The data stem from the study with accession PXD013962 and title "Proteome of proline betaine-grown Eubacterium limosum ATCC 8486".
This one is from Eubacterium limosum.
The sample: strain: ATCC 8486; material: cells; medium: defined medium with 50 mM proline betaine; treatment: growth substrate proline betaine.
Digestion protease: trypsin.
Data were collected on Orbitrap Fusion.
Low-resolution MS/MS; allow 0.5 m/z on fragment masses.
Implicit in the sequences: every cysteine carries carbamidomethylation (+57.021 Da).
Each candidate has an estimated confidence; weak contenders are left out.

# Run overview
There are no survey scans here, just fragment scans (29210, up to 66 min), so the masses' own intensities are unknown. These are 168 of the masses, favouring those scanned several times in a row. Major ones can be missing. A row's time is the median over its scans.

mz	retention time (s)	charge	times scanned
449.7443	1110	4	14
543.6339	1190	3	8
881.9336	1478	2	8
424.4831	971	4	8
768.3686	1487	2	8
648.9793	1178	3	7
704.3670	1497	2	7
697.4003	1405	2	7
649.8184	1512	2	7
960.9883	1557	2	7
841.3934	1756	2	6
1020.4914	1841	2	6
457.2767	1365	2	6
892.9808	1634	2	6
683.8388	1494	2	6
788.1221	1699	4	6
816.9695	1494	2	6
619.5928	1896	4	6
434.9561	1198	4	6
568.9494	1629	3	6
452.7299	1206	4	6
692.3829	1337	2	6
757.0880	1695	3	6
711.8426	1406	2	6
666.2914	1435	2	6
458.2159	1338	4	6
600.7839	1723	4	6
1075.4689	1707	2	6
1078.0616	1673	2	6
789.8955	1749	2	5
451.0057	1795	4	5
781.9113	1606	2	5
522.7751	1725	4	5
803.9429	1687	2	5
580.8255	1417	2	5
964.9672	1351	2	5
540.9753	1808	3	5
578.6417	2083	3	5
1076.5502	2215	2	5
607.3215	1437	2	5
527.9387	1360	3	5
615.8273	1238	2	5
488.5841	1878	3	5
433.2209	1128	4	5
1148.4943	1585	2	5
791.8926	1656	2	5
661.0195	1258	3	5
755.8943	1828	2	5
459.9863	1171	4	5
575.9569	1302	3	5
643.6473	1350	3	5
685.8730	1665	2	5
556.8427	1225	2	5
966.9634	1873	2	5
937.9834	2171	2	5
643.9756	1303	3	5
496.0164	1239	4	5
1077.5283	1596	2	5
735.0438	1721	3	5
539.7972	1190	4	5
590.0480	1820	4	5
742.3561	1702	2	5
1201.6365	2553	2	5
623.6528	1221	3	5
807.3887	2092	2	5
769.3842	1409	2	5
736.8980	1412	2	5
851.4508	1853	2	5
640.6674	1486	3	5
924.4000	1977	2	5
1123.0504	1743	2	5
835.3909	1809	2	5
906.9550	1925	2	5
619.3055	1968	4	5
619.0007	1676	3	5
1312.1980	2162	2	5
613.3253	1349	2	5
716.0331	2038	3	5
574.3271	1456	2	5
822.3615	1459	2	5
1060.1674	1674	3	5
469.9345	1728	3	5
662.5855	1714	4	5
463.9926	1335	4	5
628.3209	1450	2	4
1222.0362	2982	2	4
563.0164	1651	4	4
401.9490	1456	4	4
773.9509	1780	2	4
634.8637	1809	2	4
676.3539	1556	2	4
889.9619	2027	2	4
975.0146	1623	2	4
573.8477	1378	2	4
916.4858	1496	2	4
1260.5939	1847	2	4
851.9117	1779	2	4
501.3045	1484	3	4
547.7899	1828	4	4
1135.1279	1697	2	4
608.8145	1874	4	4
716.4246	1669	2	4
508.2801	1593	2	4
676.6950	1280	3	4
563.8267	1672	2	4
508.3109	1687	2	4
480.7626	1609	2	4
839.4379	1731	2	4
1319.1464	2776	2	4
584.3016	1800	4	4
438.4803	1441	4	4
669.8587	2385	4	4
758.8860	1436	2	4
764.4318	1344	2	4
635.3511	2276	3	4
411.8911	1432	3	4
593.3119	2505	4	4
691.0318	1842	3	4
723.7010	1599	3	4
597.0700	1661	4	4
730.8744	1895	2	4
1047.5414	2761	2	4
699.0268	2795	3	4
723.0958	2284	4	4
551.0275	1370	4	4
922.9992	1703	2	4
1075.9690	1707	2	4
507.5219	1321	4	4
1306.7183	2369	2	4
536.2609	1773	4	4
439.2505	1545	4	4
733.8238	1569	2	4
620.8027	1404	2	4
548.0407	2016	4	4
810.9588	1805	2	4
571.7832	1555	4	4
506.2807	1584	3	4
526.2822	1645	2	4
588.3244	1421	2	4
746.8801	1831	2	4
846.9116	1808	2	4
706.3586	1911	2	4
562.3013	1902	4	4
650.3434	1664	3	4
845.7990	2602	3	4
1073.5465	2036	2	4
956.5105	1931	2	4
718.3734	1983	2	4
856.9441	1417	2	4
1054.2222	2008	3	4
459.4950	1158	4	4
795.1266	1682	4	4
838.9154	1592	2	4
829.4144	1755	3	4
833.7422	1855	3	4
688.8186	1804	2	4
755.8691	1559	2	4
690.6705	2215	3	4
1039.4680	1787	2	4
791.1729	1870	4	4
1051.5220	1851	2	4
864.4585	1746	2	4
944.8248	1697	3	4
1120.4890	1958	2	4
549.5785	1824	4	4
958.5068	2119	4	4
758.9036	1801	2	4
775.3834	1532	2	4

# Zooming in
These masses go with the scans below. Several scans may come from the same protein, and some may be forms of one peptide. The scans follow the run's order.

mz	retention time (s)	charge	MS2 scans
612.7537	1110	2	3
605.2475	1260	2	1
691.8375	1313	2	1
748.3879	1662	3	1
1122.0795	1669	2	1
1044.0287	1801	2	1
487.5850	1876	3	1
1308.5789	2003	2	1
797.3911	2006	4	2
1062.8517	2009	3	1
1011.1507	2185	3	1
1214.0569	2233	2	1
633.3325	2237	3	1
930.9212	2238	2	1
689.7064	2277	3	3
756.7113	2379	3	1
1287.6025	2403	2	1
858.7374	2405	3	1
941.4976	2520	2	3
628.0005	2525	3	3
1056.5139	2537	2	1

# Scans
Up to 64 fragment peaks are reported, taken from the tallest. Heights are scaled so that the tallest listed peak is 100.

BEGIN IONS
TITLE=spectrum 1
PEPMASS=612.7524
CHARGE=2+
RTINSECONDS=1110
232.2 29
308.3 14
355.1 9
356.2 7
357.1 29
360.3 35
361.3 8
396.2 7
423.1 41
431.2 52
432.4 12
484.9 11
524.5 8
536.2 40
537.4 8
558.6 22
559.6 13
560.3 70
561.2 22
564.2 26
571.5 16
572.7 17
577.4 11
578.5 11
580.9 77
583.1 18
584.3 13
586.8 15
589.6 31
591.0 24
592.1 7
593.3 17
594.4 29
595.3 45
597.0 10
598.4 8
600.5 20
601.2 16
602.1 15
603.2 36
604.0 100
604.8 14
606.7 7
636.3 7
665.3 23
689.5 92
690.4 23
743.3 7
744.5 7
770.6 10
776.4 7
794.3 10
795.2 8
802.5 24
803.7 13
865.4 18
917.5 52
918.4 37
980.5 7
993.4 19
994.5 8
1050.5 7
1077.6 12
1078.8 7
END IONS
Suggested sequence: M(+15.99)CDLEEAQGR (confidence 99%)
Ion assignments: 232.2 [y2]; 308.3 [b2]; 360.3 [y3]; 361.3 [y3 M+1]; 423.1 [b3]; 431.2 [y4]; 432.4 [y4 M+1]; 536.2 [b4]; 537.4 [b4 M+1]; 560.3 [y5]; 561.2 [y5 M+1]; 604.0 [precursor-H2O(2+)]; 665.3 [b5]; 689.5 [y6]; 690.4 [y6 M+1]; 776.4 [b6-H2O]; 794.3 [b6]; 802.5 [y7]; 803.7 [y7 M+1]; 865.4 [b7]; 917.5 [y8]; 918.4 [y8 M+1]; 993.4 [b8]; 994.5 [b8 M+1]; 1050.5 [b9]; 1077.6 [y9]

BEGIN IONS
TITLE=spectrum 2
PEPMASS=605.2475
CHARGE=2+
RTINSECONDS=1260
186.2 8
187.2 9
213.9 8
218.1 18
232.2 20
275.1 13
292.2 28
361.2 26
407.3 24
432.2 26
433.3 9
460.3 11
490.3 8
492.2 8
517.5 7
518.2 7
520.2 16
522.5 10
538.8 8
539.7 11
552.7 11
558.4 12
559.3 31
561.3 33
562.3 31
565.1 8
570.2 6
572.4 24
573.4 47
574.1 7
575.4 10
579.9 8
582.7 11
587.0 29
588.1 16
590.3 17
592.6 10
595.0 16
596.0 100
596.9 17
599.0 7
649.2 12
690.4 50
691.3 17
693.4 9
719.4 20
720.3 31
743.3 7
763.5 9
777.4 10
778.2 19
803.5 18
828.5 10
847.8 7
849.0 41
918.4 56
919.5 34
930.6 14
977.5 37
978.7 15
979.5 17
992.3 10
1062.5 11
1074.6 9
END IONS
Suggested sequence: MCDLEEAQ(+0.98)GR (confidence 98%)
Ion assignments: 232.2 [y2]; 292.2 [b2]; 361.2 [y3]; 407.3 [b3]; 432.2 [y4]; 433.3 [y4 M+1]; 492.2 [a4]; 520.2 [b4]; 539.7 [y9(2+)]; 561.3 [y5]; 596.0 [precursor-H2O(2+)]; 649.2 [b5]; 690.4 [y6]; 691.3 [y6 M+1]; 778.2 [b6]; 803.5 [y7]; 918.4 [y8]; 919.5 [y8 M+1]

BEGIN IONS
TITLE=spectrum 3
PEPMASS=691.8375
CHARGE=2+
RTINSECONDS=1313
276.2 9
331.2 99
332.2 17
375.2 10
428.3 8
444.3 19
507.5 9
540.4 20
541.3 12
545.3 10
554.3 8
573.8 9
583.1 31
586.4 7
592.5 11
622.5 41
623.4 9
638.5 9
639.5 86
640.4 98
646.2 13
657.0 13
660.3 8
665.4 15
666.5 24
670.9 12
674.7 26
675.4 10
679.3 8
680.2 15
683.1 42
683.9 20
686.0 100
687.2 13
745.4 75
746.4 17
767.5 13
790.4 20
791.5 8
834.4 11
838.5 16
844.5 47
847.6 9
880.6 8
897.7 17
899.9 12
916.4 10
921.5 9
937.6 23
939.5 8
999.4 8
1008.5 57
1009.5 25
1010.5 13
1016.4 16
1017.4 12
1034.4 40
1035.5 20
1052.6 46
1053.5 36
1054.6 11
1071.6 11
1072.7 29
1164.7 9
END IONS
Suggested sequence: SMGVAM(+15.99)SSATLPSK (confidence 99%)
Ion assignments: 276.2 [b3]; 331.2 [y3]; 375.2 [b4]; 428.3 [b5-H2O]; 444.3 [y4]; 545.3 [y5]; 554.3 [y11(2+)]; 583.1 [y12(2+)]; 680.2 [b7]; 683.1 [precursor-H2O(2+)]; 790.4 [y8]; 791.5 [y8 M+1]; 838.5 [b9]; 921.5 [b10-H2O]; 937.6 [y9]; 939.5 [b10]; 1008.5 [y10]; 1009.5 [y10 M+1]; 1034.4 [b11-H2O]; 1035.5 [b11-H2O M+1]; 1052.6 [b11]; 1053.5 [b11 M+1]; 1164.7 [y12]

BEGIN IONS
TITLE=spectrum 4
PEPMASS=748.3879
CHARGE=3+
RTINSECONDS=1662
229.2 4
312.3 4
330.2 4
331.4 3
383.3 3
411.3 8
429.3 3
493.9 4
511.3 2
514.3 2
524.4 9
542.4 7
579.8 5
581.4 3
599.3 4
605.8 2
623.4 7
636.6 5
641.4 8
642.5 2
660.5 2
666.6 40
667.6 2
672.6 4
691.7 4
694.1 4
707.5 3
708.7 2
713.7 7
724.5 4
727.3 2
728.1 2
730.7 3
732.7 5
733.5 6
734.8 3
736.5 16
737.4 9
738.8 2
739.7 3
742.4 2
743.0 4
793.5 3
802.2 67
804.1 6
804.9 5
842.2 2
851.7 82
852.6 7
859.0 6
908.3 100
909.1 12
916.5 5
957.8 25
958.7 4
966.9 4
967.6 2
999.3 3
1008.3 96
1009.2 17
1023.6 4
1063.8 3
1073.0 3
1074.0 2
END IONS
Suggested sequence: VETVLVTDDVVSSENIPDRR (confidence 99%)
Ion assignments: 229.2 [b2]; 330.2 [b3]; 411.3 [b4-H2O]; 524.4 [b5-H2O]; 542.4 [b5]; 623.4 [b6-H2O]; 636.6 [y11(2+)]; 641.4 [b6]; 642.5 [b6 M+1]; 666.6 [y18-H2O(3+)]; 694.1 [y12(2+)]; 724.5 [b7-H2O]; 802.2 [y14(2+)]; 851.7 [y15(2+)]; 908.3 [y16(2+)]; 957.8 [y17(2+)]; 1008.3 [y18(2+)]

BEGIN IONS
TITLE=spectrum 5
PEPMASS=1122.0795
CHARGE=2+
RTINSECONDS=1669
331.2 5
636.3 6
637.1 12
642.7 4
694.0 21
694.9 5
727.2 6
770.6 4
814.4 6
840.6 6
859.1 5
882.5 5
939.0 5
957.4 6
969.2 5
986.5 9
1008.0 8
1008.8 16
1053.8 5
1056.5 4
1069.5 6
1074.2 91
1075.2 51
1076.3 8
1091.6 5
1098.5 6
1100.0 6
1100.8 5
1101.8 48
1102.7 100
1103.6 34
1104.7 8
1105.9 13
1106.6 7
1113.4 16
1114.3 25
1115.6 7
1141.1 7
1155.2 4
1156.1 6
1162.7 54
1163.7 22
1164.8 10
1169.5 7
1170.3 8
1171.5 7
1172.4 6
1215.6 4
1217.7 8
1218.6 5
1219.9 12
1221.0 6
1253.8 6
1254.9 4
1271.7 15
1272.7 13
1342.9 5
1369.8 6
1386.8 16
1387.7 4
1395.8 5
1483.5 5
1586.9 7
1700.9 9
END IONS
Same neutral mass as scan 4, in a different charge state and at about the same time. Recurring here: scan 4's y11(2+), y12(2+) and y18(2+).
Suggested sequence: VETVLVTDDVVSSENIPDRR (confidence 99%)
Ion assignments: 331.2 [y2]; 636.3 [y11(2+)]; 694.0 [y12(2+)]; 770.6 [y6]; 882.5 [y7-NH3]; 986.5 [y8]; 1008.0 [y18(2+)]; 1056.5 [y9-NH3]; 1113.4 [precursor-H2O(2+)]; 1253.8 [y11-H2O]; 1254.9 [y11-H2O M+1]; 1271.7 [y11]; 1272.7 [y11 M+1]; 1369.8 [y12-NH3]; 1386.8 [y12]; 1387.7 [y12 M+1]; 1700.9 [b16]

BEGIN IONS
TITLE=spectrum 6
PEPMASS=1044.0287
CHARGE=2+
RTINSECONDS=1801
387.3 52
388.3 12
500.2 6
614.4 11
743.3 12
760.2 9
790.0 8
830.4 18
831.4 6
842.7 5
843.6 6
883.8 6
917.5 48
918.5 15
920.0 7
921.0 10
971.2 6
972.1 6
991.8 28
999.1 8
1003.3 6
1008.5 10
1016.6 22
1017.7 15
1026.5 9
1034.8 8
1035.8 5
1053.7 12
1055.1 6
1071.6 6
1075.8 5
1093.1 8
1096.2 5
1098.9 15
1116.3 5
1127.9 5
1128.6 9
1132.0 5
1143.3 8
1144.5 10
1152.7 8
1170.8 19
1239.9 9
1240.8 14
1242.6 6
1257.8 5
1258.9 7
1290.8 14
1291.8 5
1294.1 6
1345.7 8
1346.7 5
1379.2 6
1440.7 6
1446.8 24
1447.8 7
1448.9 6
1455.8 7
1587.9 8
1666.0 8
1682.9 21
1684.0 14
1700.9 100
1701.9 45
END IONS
Compared with scan 5, the neutral mass is about 156.10 Da lighter. The peaks in common include that scan's b16. Moved by the same mass: that scan's y6 to 614.4 (y5 here), y8 to 830.4 (y7 here).
Suggested sequence: VETVLVTDDVVSSENIPDR (confidence 99%)
Ion assignments: 387.3 [y3]; 388.3 [y3 M+1]; 614.4 [y5]; 743.3 [y6]; 830.4 [y7]; 831.4 [y7 M+1]; 917.5 [y8]; 918.5 [y8 M+1]; 1016.6 [y9]; 1017.7 [y9 M+1]; 1053.7 [b10-H2O]; 1071.6 [b10]; 1152.7 [b11-H2O]; 1170.8 [b11]; 1257.8 [b12]; 1345.7 [y12]; 1346.7 [y12 M+1]; 1446.8 [y13]; 1447.8 [y13 M+1]; 1455.8 [b14-H2O]; 1587.9 [b15]; 1682.9 [b16-H2O]; 1684.0 [b16-H2O M+1]; 1700.9 [b16]; 1701.9 [b16 M+1]

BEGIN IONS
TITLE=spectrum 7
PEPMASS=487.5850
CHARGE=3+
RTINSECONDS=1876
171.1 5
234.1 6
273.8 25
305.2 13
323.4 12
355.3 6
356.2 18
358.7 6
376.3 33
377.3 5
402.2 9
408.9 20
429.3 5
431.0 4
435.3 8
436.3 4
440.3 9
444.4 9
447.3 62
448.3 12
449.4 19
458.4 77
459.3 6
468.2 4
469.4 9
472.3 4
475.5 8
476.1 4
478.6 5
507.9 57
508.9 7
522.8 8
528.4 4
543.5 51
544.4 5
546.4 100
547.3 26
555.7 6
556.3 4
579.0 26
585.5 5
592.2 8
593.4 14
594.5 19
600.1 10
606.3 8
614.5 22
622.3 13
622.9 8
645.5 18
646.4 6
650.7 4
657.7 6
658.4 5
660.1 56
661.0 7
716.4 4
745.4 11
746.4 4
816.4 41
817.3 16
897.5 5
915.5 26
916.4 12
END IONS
Suggested sequence: AAMGADLDAVVAAASK (confidence 99%)
Ion assignments: 234.1 [y2]; 273.8 [y6(2+)]; 305.2 [y3]; 323.4 [y7(2+)]; 376.3 [y4]; 377.3 [y4 M+1]; 402.2 [b5]; 408.9 [b9(2+)]; 429.3 [y5-H2O]; 447.3 [y5]; 448.3 [y5 M+1]; 449.4 [b10-H2O(2+)]; 458.4 [b10(2+)]; 507.9 [b11(2+)]; 528.4 [y6-H2O]; 543.5 [b12(2+)]; 546.4 [y6]; 547.3 [y6 M+1]; 579.0 [b13(2+)]; 594.5 [y13(2+)]; 614.5 [b14(2+)]; 645.5 [y7]; 646.4 [y7 M+1]; 660.1 [y14(2+)]; 716.4 [y8]; 745.4 [b8]; 746.4 [b8 M+1]; 816.4 [b9]; 817.3 [b9 M+1]; 897.5 [b10-H2O]; 915.5 [b10]; 916.4 [b10 M+1]

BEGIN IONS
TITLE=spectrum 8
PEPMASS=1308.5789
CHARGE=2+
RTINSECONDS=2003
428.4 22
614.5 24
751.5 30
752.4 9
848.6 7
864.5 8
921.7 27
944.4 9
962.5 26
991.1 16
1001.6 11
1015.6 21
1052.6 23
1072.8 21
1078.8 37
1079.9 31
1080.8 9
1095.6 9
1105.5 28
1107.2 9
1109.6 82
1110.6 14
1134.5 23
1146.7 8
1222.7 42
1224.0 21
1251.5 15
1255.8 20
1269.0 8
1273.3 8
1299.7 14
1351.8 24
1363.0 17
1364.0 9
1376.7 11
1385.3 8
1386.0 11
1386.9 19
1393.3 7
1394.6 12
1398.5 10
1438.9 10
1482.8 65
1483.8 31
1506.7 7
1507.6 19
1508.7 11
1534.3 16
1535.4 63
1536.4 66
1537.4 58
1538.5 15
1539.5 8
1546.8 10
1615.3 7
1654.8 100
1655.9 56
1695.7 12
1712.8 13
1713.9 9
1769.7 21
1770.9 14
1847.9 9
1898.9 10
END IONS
Suggested sequence: GGPIFDMEDGDMEIGMGIHGEPGVR (confidence 99%)
Ion assignments: 428.4 [y4]; 614.5 [y6]; 751.5 [y7]; 752.4 [y7 M+1]; 864.5 [y8]; 921.7 [y9]; 944.4 [b9-H2O]; 962.5 [b9]; 1001.6 [b10-H2O]; 1015.6 [y19(2+)]; 1052.6 [y10]; 1109.6 [y11]; 1110.6 [y11 M+1]; 1134.5 [b11]; 1146.7 [y21(2+)]; 1222.7 [y12]; 1299.7 [precursor-H2O(2+)]; 1351.8 [y13]; 1394.6 [b13]; 1482.8 [y14]; 1483.8 [y14 M+1]; 1507.6 [b14]; 1508.7 [b14 M+1]; 1546.8 [b15-H2O]; 1654.8 [y16]; 1655.9 [y16 M+1]; 1695.7 [b16]; 1847.9 [b18-H2O]; 1898.9 [y18]

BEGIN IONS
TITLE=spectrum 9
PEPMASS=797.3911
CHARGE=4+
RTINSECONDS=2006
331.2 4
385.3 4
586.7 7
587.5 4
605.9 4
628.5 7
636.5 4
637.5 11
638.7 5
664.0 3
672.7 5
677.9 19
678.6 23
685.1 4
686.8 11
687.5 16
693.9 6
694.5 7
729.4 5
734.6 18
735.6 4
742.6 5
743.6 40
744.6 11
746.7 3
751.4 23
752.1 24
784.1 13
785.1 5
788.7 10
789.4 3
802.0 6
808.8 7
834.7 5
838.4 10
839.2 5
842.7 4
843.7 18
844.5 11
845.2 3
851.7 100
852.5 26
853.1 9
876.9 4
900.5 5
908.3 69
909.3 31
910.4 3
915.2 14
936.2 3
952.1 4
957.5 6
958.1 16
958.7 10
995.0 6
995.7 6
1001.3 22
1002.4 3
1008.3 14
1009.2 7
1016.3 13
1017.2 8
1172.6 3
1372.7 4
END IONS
Against scan 5, this peptide measures about 943.39 Da heavier. Recurring here: scan 5's y2, y11(2+) and y12(2+).
Suggested sequence: ADEEDDIRVETVLVTDDVVSSENIPDRR (confidence 99%)
Ion assignments: 331.2 [y2]; 636.5 [y11(2+)]; 637.5 [b11(2+)]; 686.8 [b12(2+)]; 693.9 [y12(2+)]; 743.6 [b13(2+)]; 751.4 [y13(2+)]; 784.1 [b14-H2O(2+)]; 802.0 [y14(2+)]; 838.4 [y22(3+)]; 843.7 [b15(2+)]; 851.7 [y15(2+)]; 908.3 [y16(2+)]; 915.2 [y24(3+)]; 957.5 [y17(2+)]; 958.7 [b17(2+)]; 1001.3 [y26(3+)]; 1008.3 [y18(2+) or b18(2+)]; 1372.7 [b12]

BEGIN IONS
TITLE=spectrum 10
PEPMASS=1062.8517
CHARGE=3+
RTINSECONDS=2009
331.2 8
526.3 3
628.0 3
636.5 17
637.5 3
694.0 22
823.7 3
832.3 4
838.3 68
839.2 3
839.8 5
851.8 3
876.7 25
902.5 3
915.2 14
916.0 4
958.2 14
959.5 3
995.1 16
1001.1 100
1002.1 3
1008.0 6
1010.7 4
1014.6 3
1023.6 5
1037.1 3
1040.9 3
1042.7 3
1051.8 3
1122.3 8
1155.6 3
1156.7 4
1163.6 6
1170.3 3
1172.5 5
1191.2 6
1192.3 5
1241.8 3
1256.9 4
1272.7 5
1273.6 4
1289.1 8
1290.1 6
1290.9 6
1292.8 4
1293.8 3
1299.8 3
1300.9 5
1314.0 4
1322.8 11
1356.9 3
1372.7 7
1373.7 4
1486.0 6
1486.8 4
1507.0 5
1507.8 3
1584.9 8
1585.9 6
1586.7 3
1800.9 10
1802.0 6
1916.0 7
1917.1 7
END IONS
Same neutral mass as scan 9, in a different charge state and at about the same time. Shared peaks include scan 9's b12, y2, y11(2+), y12(2+), y22(3+), y24(3+) and y26(3+).
Suggested sequence: ADEEDDIRVETVLVTDDVVSSENIPDRR (confidence 99%)
Ion assignments: 331.2 [y2]; 526.3 [y4-NH3]; 636.5 [y11(2+)]; 694.0 [y12(2+)]; 838.3 [y22(3+)]; 876.7 [y23(3+)]; 915.2 [y24(3+)]; 995.1 [y26-H2O(3+)]; 1001.1 [y26(3+)]; 1122.3 [y20(2+)]; 1172.5 [b10]; 1191.2 [y21-H2O(2+)]; 1256.9 [y22(2+)]; 1322.8 [b24(2+)]; 1372.7 [b12]; 1373.7 [b12 M+1]; 1507.0 [b27(2+)]; 1584.9 [b14]; 1585.9 [b14 M+1]; 1800.9 [b16]; 1802.0 [b16 M+1]; 1916.0 [b17]; 1917.1 [b17 M+1]

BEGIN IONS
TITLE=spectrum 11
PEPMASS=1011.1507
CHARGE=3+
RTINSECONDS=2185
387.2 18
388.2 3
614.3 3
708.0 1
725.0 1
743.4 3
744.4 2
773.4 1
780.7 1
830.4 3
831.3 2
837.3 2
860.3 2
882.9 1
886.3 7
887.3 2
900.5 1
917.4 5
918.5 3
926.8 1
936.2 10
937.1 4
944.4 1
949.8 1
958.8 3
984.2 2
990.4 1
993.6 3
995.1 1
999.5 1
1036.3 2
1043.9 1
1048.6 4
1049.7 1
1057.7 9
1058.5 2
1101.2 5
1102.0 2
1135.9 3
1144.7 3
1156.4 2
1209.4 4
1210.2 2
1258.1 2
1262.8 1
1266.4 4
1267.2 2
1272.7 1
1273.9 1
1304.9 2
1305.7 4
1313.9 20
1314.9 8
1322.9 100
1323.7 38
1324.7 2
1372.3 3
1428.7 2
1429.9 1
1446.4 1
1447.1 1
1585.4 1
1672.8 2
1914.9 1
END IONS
Suggested sequence: ADEEDDIRVETVLVTDDVVSSENIPDR as its M+1 isotope (confidence 99%)
Ion assignments: 387.2 [y3]; 388.2 [y3 M+1]; 614.3 [y5]; 830.4 [y7]; 917.4 [y8]; 918.5 [y8 M+1]; 944.4 [b8]; 1048.6 [b19-H2O(2+)]; 1057.7 [b19(2+)]; 1101.2 [b20(2+)]; 1144.7 [b21(2+)]; 1266.4 [b23(2+)]; 1313.9 [b24-H2O(2+) or b24-NH3(2+)]; 1322.9 [b24(2+)]

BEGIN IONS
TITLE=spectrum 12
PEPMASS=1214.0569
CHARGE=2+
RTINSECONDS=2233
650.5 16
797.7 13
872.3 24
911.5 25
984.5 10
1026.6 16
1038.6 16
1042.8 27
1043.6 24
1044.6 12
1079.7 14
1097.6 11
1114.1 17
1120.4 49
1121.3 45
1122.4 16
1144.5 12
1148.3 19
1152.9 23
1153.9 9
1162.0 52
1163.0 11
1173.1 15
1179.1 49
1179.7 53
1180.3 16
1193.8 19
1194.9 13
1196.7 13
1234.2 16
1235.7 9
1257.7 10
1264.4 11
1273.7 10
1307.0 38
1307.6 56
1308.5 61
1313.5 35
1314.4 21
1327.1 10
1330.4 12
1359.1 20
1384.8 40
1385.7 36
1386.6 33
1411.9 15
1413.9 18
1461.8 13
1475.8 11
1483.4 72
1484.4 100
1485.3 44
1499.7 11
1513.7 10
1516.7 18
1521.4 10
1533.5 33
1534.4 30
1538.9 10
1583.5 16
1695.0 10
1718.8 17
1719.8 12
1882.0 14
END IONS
Suggested sequence: GVIYLYGNYAGDVMNFDMGAEK (confidence 90%)
Ion assignments: 650.5 [y6]; 797.7 [y7]; 911.5 [y8]; 1026.6 [b9-NH3]; 1079.7 [y19(2+)]; 1097.6 [b10-NH3]; 1313.5 [y12]; 1314.4 [y12 M+1]; 1384.8 [y13]; 1499.7 [b14-NH3]; 1516.7 [b14]; 1718.8 [y16]; 1719.8 [y16 M+1]; 1882.0 [y17]

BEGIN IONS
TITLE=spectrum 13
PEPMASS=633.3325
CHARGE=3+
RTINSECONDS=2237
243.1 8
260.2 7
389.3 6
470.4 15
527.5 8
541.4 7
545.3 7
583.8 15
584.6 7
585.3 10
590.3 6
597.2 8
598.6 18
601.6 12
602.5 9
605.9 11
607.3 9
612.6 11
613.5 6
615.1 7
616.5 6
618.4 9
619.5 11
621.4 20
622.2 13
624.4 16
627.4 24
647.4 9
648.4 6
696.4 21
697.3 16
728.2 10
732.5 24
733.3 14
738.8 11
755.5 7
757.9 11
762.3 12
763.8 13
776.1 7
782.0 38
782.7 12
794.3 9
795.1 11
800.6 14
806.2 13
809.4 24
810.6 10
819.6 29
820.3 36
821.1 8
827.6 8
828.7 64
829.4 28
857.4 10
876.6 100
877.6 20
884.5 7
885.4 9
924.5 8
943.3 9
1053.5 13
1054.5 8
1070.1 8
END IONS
Suggested sequence: IEPADAVIDEIM(+15.99)DPILK (confidence 99%)
Ion assignments: 243.1 [b2]; 260.2 [y2]; 470.4 [y4]; 527.5 [b10(2+)]; 545.3 [y9(2+)]; 583.8 [b11(2+)]; 585.3 [y5]; 597.2 [b6]; 627.4 [precursor-H2O(3+)]; 696.4 [b7]; 732.5 [y6]; 733.3 [y6 M+1]; 809.4 [b8]; 810.6 [b8 M+1]; 820.3 [b15(2+)]; 827.6 [y7-H2O]; 828.7 [y15(2+)]; 876.6 [b16(2+)]; 924.5 [b9]; 1053.5 [b10]; 1054.5 [b10 M+1]

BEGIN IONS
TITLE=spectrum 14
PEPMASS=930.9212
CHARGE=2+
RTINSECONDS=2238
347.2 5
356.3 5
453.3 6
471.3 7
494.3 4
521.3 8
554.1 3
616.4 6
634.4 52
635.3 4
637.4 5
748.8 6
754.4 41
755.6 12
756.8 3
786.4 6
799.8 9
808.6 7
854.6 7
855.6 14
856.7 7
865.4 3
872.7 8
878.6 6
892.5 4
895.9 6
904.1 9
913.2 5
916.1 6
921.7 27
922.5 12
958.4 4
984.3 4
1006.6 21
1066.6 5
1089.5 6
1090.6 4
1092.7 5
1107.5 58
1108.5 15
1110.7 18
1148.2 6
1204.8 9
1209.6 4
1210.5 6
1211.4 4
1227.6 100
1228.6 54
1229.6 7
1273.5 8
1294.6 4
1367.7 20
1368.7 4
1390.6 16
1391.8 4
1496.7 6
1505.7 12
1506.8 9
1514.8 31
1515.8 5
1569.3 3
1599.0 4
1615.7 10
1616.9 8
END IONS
Suggested sequence: ELLDYPCDTPYFTQV (confidence 99%)
Ion assignments: 347.2 [y3]; 356.3 [b3]; 453.3 [b4-H2O]; 471.3 [b4]; 494.3 [y4]; 616.4 [b5-H2O]; 634.4 [b5]; 635.3 [b5 M+1]; 754.4 [y6]; 755.6 [y6 M+1]; 855.6 [y7]; 856.7 [y7 M+1]; 921.7 [precursor-H2O(2+)]; 1006.6 [b8]; 1089.5 [b9-H2O]; 1090.6 [b9-H2O M+1]; 1107.5 [b9]; 1108.5 [b9 M+1]; 1204.8 [b10]; 1209.6 [y10-H2O]; 1210.5 [y10-NH3]; 1211.4 [y10-NH3 M+1]; 1227.6 [y10]; 1228.6 [y10 M+1]; 1367.7 [b11]; 1368.7 [b11 M+1]; 1390.6 [y11]; 1391.8 [y11 M+1]; 1496.7 [b12-H2O]; 1505.7 [y12]; 1506.8 [y12 M+1]; 1514.8 [b12]; 1515.8 [b12 M+1]; 1615.7 [b13]; 1616.9 [b13 M+1]

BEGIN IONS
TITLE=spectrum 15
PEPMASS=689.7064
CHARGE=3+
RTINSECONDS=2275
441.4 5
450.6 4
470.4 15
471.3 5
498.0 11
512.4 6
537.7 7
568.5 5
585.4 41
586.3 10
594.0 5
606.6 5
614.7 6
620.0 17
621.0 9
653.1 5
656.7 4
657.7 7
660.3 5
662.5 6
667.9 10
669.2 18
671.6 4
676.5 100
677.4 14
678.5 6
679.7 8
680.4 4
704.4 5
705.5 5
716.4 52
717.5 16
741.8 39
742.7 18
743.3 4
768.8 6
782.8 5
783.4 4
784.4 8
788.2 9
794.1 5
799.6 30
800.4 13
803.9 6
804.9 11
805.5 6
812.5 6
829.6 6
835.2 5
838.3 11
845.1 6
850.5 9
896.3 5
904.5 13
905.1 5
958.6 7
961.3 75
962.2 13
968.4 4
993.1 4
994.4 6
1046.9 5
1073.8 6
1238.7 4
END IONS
Against scan 13, the neutral mass is about 169.12 Da heavier. Recurring here: scan 13's y4 and y5. Shifted by that mass, divided by the ion's charge: scan 13's b15(2+) to 904.5 (b17(2+) here), b16(2+) to 961.3 (b18(2+) here).
Suggested sequence: GKIEPADAVIDEIMDPILK (confidence 99%)
Ion assignments: 441.4 [b9(2+)]; 470.4 [y4]; 471.3 [y4 M+1]; 498.0 [b10(2+)]; 585.4 [y5]; 586.3 [y5 M+1]; 594.0 [y10(2+)]; 620.0 [b12(2+)]; 676.5 [b13(2+)]; 716.4 [y6]; 717.5 [y6 M+1]; 741.8 [b14(2+)]; 799.6 [b15(2+)]; 829.6 [y7]; 904.5 [b17(2+)]; 958.6 [y8]; 961.3 [b18(2+)]; 994.4 [b10]; 1073.8 [y9]; 1238.7 [b12]

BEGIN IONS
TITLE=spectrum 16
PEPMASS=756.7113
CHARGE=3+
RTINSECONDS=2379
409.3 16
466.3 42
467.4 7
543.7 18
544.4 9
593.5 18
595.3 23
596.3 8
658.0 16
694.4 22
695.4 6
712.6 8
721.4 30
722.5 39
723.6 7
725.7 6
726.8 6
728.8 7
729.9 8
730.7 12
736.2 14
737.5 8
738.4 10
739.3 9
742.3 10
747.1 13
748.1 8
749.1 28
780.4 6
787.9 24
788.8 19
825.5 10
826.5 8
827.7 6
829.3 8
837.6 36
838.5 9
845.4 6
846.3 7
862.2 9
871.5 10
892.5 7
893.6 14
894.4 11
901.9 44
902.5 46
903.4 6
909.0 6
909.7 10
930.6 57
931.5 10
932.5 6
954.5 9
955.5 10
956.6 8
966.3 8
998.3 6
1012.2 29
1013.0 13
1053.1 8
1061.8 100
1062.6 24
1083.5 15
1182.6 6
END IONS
Suggested sequence: RLINDPYDVVEEMVEGYVK (confidence 99%)
Ion assignments: 409.3 [y3]; 466.3 [y4]; 467.4 [y4 M+1]; 543.7 [b9(2+)]; 593.5 [b10(2+)]; 595.3 [y5]; 596.3 [y5 M+1]; 658.0 [b11(2+)]; 694.4 [y6]; 695.4 [y6 M+1]; 722.5 [b12(2+)]; 780.4 [y13(2+)]; 787.9 [b13(2+)]; 825.5 [y7]; 837.6 [b14(2+)]; 901.9 [b15(2+)]; 930.6 [b16(2+)]; 954.5 [y8]; 1012.2 [b17(2+)]; 1061.8 [b18(2+)]; 1083.5 [y9]; 1182.6 [y10]

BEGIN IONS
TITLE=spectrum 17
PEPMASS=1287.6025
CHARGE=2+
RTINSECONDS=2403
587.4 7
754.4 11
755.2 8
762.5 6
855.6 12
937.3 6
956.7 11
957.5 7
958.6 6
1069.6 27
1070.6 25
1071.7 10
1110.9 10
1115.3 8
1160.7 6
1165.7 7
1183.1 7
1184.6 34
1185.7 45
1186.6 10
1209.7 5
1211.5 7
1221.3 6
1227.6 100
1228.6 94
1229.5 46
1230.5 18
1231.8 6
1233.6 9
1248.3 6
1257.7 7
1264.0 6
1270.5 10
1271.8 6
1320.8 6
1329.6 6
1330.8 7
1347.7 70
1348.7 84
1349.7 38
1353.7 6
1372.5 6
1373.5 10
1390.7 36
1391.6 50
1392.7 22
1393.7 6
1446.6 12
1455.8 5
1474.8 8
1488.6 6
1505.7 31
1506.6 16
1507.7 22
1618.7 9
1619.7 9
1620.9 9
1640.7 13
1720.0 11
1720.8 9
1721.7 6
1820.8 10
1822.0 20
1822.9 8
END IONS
Against scan 14, this peptide measures about 713.36 Da heavier. The peaks in common include that scan's y6, y7, y10, y11 and y12. Moved by the same mass: that scan's b3 to 1069.6 (b9 here), b4 to 1184.6 (b10 here), b5 to 1347.7 (b11 here), b9 to 1820.8 (b15 here).
Suggested sequence: LDDELKELLDYPCDTPYFTQV (confidence 90%)
Ion assignments: 754.4 [y6]; 855.6 [y7]; 956.7 [b8]; 957.5 [b8 M+1]; 1069.6 [b9]; 1184.6 [b10]; 1209.7 [y10-H2O]; 1227.6 [y10]; 1228.6 [y10 M+1]; 1329.6 [b11-H2O]; 1347.7 [b11]; 1372.5 [y11-H2O]; 1373.5 [y11-NH3]; 1390.7 [y11]; 1488.6 [y12-NH3]; 1505.7 [y12]; 1506.6 [y12 M+1]; 1618.7 [y13]; 1619.7 [y13 M+1]; 1820.8 [b15]

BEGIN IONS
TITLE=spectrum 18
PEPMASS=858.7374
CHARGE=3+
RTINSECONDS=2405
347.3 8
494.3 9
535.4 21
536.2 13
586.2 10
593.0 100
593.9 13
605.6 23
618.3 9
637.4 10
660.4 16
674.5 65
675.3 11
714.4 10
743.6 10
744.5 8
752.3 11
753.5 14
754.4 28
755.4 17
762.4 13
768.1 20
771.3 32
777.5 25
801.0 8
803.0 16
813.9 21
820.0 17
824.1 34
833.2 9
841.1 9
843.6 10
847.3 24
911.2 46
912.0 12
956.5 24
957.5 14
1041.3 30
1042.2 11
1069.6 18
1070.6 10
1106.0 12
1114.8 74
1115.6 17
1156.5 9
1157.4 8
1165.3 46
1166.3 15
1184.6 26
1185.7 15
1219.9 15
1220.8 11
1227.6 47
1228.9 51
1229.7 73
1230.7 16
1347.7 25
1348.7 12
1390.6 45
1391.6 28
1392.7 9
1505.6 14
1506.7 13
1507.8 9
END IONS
Same neutral mass as scan 17, in a different charge state and at about the same time. Shared peaks include scan 17's b8, b9, b10, b11, y6, y10, y11 and y12.
Suggested sequence: LDDELKELLDYPCDTPYFTQV (confidence 99%)
Ion assignments: 347.3 [y3]; 494.3 [y4]; 535.4 [b9(2+)]; 586.2 [b5]; 593.0 [b10(2+)]; 674.5 [b11(2+)]; 714.4 [b6]; 754.4 [y6]; 755.4 [y6 M+1]; 801.0 [y13-H2O(2+)]; 803.0 [b13(2+)]; 911.2 [b15(2+)]; 956.5 [b8]; 957.5 [b8 M+1]; 1041.3 [b17(2+)]; 1069.6 [b9]; 1070.6 [b9 M+1]; 1114.8 [b18(2+)]; 1165.3 [b19(2+)]; 1184.6 [b10]; 1185.7 [b10 M+1]; 1227.6 [y10]; 1228.9 [b20(2+)]; 1347.7 [b11]; 1348.7 [b11 M+1]; 1390.6 [y11]; 1391.6 [y11 M+1]; 1505.6 [y12]; 1506.7 [y12 M+1]

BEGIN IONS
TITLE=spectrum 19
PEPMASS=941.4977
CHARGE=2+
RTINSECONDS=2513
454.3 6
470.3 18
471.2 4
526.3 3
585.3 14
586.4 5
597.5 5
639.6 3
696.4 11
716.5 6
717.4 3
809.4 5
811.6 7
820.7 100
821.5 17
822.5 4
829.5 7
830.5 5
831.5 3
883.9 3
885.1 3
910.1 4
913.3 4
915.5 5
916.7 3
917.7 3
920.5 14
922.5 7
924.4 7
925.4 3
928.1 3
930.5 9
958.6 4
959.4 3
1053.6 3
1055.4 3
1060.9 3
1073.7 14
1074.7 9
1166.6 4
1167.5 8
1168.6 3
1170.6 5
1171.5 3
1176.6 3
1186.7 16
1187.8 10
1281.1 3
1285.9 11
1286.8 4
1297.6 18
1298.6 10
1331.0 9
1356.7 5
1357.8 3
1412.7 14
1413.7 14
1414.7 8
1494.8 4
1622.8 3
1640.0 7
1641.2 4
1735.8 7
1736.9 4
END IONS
Against scan 13, this peptide measures about 15.99 Da lighter. Shared peaks include scan 13's b6, b7, b8, b9, b10, y4 and y5. Moved by the same mass, divided by the ion's charge: that scan's y6 to 716.5, y15(2+) to 820.7.
Suggested sequence: IEPADAVIDEIMDPILK (confidence 99%)
Ion assignments: 470.3 [y4]; 471.2 [y4 M+1]; 526.3 [b5]; 585.3 [y5]; 586.4 [y5 M+1]; 597.5 [b6]; 696.4 [b7]; 716.5 [y6]; 717.4 [y6 M+1]; 809.4 [b8]; 820.7 [y15(2+)]; 829.5 [y7]; 885.1 [y16(2+)]; 924.4 [b9]; 925.4 [b9 M+1]; 958.6 [y8]; 959.4 [y8 M+1]; 1053.6 [b10]; 1073.7 [y9]; 1074.7 [y9 M+1]; 1166.6 [b11]; 1186.7 [y10]; 1187.8 [y10 M+1]; 1285.9 [y11]; 1286.8 [y11 M+1]; 1297.6 [b12]; 1298.6 [b12 M+1]; 1356.7 [y12]; 1357.8 [y12 M+1]; 1412.7 [b13]; 1413.7 [b13 M+1]; 1640.0 [y15]; 1735.8 [b16]; 1736.9 [b16 M+1]

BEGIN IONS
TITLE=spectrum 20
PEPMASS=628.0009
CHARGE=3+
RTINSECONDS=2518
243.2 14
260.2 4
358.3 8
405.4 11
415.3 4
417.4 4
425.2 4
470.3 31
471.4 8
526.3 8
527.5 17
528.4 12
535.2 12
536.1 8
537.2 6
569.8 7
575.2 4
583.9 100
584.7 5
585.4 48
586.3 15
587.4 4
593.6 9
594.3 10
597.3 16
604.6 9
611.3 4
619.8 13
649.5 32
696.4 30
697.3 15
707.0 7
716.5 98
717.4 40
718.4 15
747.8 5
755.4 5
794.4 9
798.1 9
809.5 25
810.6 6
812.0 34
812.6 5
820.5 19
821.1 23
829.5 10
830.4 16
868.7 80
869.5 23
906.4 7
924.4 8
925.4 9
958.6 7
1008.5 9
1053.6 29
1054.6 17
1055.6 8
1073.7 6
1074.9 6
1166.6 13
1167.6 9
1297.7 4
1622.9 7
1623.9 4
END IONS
Same neutral mass as scan 19, in a different charge state and at about the same time. Recurring here: that scan's b12, y4, y5, y6, y7, y8, y9 and y15(2+).
Suggested sequence: IEPADAVIDEIMDPILK (confidence 99%)
Ion assignments: 243.2 [b2]; 260.2 [y2]; 405.4 [b8(2+)]; 415.3 [y7(2+)]; 470.3 [y4]; 471.4 [y4 M+1]; 526.3 [b5]; 527.5 [b10(2+)]; 583.9 [b11(2+)]; 585.4 [y5]; 586.3 [y5 M+1]; 593.6 [y10(2+)]; 597.3 [b6]; 649.5 [b12(2+)]; 696.4 [b7]; 697.3 [b7 M+1]; 707.0 [b13(2+)]; 716.5 [y6]; 717.4 [y6 M+1]; 755.4 [b14(2+)]; 809.5 [b8]; 810.6 [b8 M+1]; 812.0 [b15(2+)]; 820.5 [y15(2+)]; 829.5 [y7]; 868.7 [b16(2+)]; 906.4 [b9-H2O]; 924.4 [b9]; 958.6 [y8]; 1053.6 [b10]; 1054.6 [b10 M+1]; 1073.7 [y9]; 1166.6 [b11]; 1167.6 [b11 M+1]; 1297.7 [b12]

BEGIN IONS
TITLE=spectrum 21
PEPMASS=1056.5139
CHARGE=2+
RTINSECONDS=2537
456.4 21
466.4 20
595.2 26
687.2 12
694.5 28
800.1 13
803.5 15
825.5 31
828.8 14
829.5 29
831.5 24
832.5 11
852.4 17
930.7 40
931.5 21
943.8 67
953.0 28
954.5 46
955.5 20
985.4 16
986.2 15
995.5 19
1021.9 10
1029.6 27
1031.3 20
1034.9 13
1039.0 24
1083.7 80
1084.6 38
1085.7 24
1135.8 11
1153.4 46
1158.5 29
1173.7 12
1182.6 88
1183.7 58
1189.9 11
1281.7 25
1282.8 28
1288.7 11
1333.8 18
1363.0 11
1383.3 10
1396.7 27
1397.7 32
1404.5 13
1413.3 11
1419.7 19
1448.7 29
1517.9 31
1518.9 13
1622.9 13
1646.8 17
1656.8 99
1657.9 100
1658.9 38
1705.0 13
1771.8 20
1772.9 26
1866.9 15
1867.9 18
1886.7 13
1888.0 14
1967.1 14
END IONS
Compared with scan 16, the neutral mass is about 156.10 Da lighter. Shared peaks include scan 16's y4, y5, y6, y7, y8, y9 and y10.
Suggested sequence: LINDPYDVVEEMVEGYVK (confidence 99%)
Ion assignments: 456.4 [b4]; 466.4 [y4]; 595.2 [y5]; 694.5 [y6]; 803.5 [a7]; 825.5 [y7]; 831.5 [b7]; 832.5 [b7 M+1]; 930.7 [b8]; 943.8 [y16(2+)]; 954.5 [y8]; 955.5 [y8 M+1]; 1029.6 [b9]; 1083.7 [y9]; 1084.6 [y9 M+1]; 1158.5 [b10]; 1182.6 [y10]; 1183.7 [y10 M+1]; 1281.7 [y11]; 1396.7 [y12]; 1517.9 [b13]; 1518.9 [b13 M+1]; 1646.8 [b14]; 1656.8 [y14]; 1657.9 [y14 M+1]; 1771.8 [y15]; 1772.9 [y15 M+1]; 1866.9 [b16]; 1867.9 [b16 M+1]

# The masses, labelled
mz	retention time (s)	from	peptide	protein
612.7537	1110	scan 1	M(+15.99)CDLEEAQGR	PTS-dependent dihydroxyacetone kinase, dihydroxyacetone-binding subunit DhaK (A0A6N3ECA4)
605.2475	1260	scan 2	MCDLEEAQ(+0.98)GR	PTS-dependent dihydroxyacetone kinase, dihydroxyacetone-binding subunit DhaK (A0A6N3ECA4)
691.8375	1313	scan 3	SMGVAM(+15.99)SSATLPSK	PTS-dependent dihydroxyacetone kinase, dihydroxyacetone-binding subunit DhaK (A0A6N3ECA4)
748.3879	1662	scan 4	VETVLVTDDVVSSENIPDRR	PTS-dependent dihydroxyacetone kinase, dihydroxyacetone-binding subunit DhaK (A0A6N3ECA4)
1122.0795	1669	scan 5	VETVLVTDDVVSSENIPDRR	PTS-dependent dihydroxyacetone kinase, dihydroxyacetone-binding subunit DhaK (A0A6N3ECA4)
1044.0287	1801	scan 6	VETVLVTDDVVSSENIPDR	PTS-dependent dihydroxyacetone kinase, dihydroxyacetone-binding subunit DhaK (A0A6N3ECA4)
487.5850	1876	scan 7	AAMGADLDAVVAAASK	PTS-dependent dihydroxyacetone kinase, dihydroxyacetone-binding subunit DhaK (A0A6N3ECA4)
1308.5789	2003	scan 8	GGPIFDMEDGDMEIGMGIHGEPGVR	PTS-dependent dihydroxyacetone kinase, dihydroxyacetone-binding subunit DhaK (A0A6N3ECA4)
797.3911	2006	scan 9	ADEEDDIRVETVLVTDDVVSSENIPDRR	PTS-dependent dihydroxyacetone kinase, dihydroxyacetone-binding subunit DhaK (A0A6N3ECA4)
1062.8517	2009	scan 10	ADEEDDIRVETVLVTDDVVSSENIPDRR	PTS-dependent dihydroxyacetone kinase, dihydroxyacetone-binding subunit DhaK (A0A6N3ECA4)
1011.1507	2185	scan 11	ADEEDDIRVETVLVTDDVVSSENIPDR as its M+1 isotope	PTS-dependent dihydroxyacetone kinase, dihydroxyacetone-binding subunit DhaK (A0A6N3ECA4)
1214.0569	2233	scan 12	GVIYLYGNYAGDVMNFDMGAEK	PTS-dependent dihydroxyacetone kinase, dihydroxyacetone-binding subunit DhaK (A0A6N3ECA4)
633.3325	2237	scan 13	IEPADAVIDEIM(+15.99)DPILK	PTS-dependent dihydroxyacetone kinase, dihydroxyacetone-binding subunit DhaK (A0A6N3ECA4)
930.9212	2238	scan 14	ELLDYPCDTPYFTQV	PTS-dependent dihydroxyacetone kinase, dihydroxyacetone-binding subunit DhaK (A0A6N3ECA4)
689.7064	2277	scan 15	GKIEPADAVIDEIMDPILK	PTS-dependent dihydroxyacetone kinase, dihydroxyacetone-binding subunit DhaK (A0A6N3ECA4)
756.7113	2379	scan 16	RLINDPYDVVEEMVEGYVK	PTS-dependent dihydroxyacetone kinase, dihydroxyacetone-binding subunit DhaK (A0A6N3ECA4)
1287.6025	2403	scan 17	LDDELKELLDYPCDTPYFTQV	PTS-dependent dihydroxyacetone kinase, dihydroxyacetone-binding subunit DhaK (A0A6N3ECA4)
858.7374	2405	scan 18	LDDELKELLDYPCDTPYFTQV	PTS-dependent dihydroxyacetone kinase, dihydroxyacetone-binding subunit DhaK (A0A6N3ECA4)
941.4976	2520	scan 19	IEPADAVIDEIMDPILK	PTS-dependent dihydroxyacetone kinase, dihydroxyacetone-binding subunit DhaK (A0A6N3ECA4)
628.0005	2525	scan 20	IEPADAVIDEIMDPILK	PTS-dependent dihydroxyacetone kinase, dihydroxyacetone-binding subunit DhaK (A0A6N3ECA4)
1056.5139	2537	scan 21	LINDPYDVVEEMVEGYVK	PTS-dependent dihydroxyacetone kinase, dihydroxyacetone-binding subunit DhaK (A0A6N3ECA4)

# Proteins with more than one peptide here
- Scans 1, 2, 3, 4, 5, 6, 7, 8, 9, 10, 11, 12, 13, 14, 15, 16, 17, 18, 19, 20 and 21: 15 peptides of PTS-dependent dihydroxyacetone kinase, dihydroxyacetone-binding subunit DhaK (dhaK_4, A0A6N3ECA4). These scans cover residues 5-23, 31-40, 105-154, 170-185, 192-230, 232-250 and 317-337 of its 338 residues.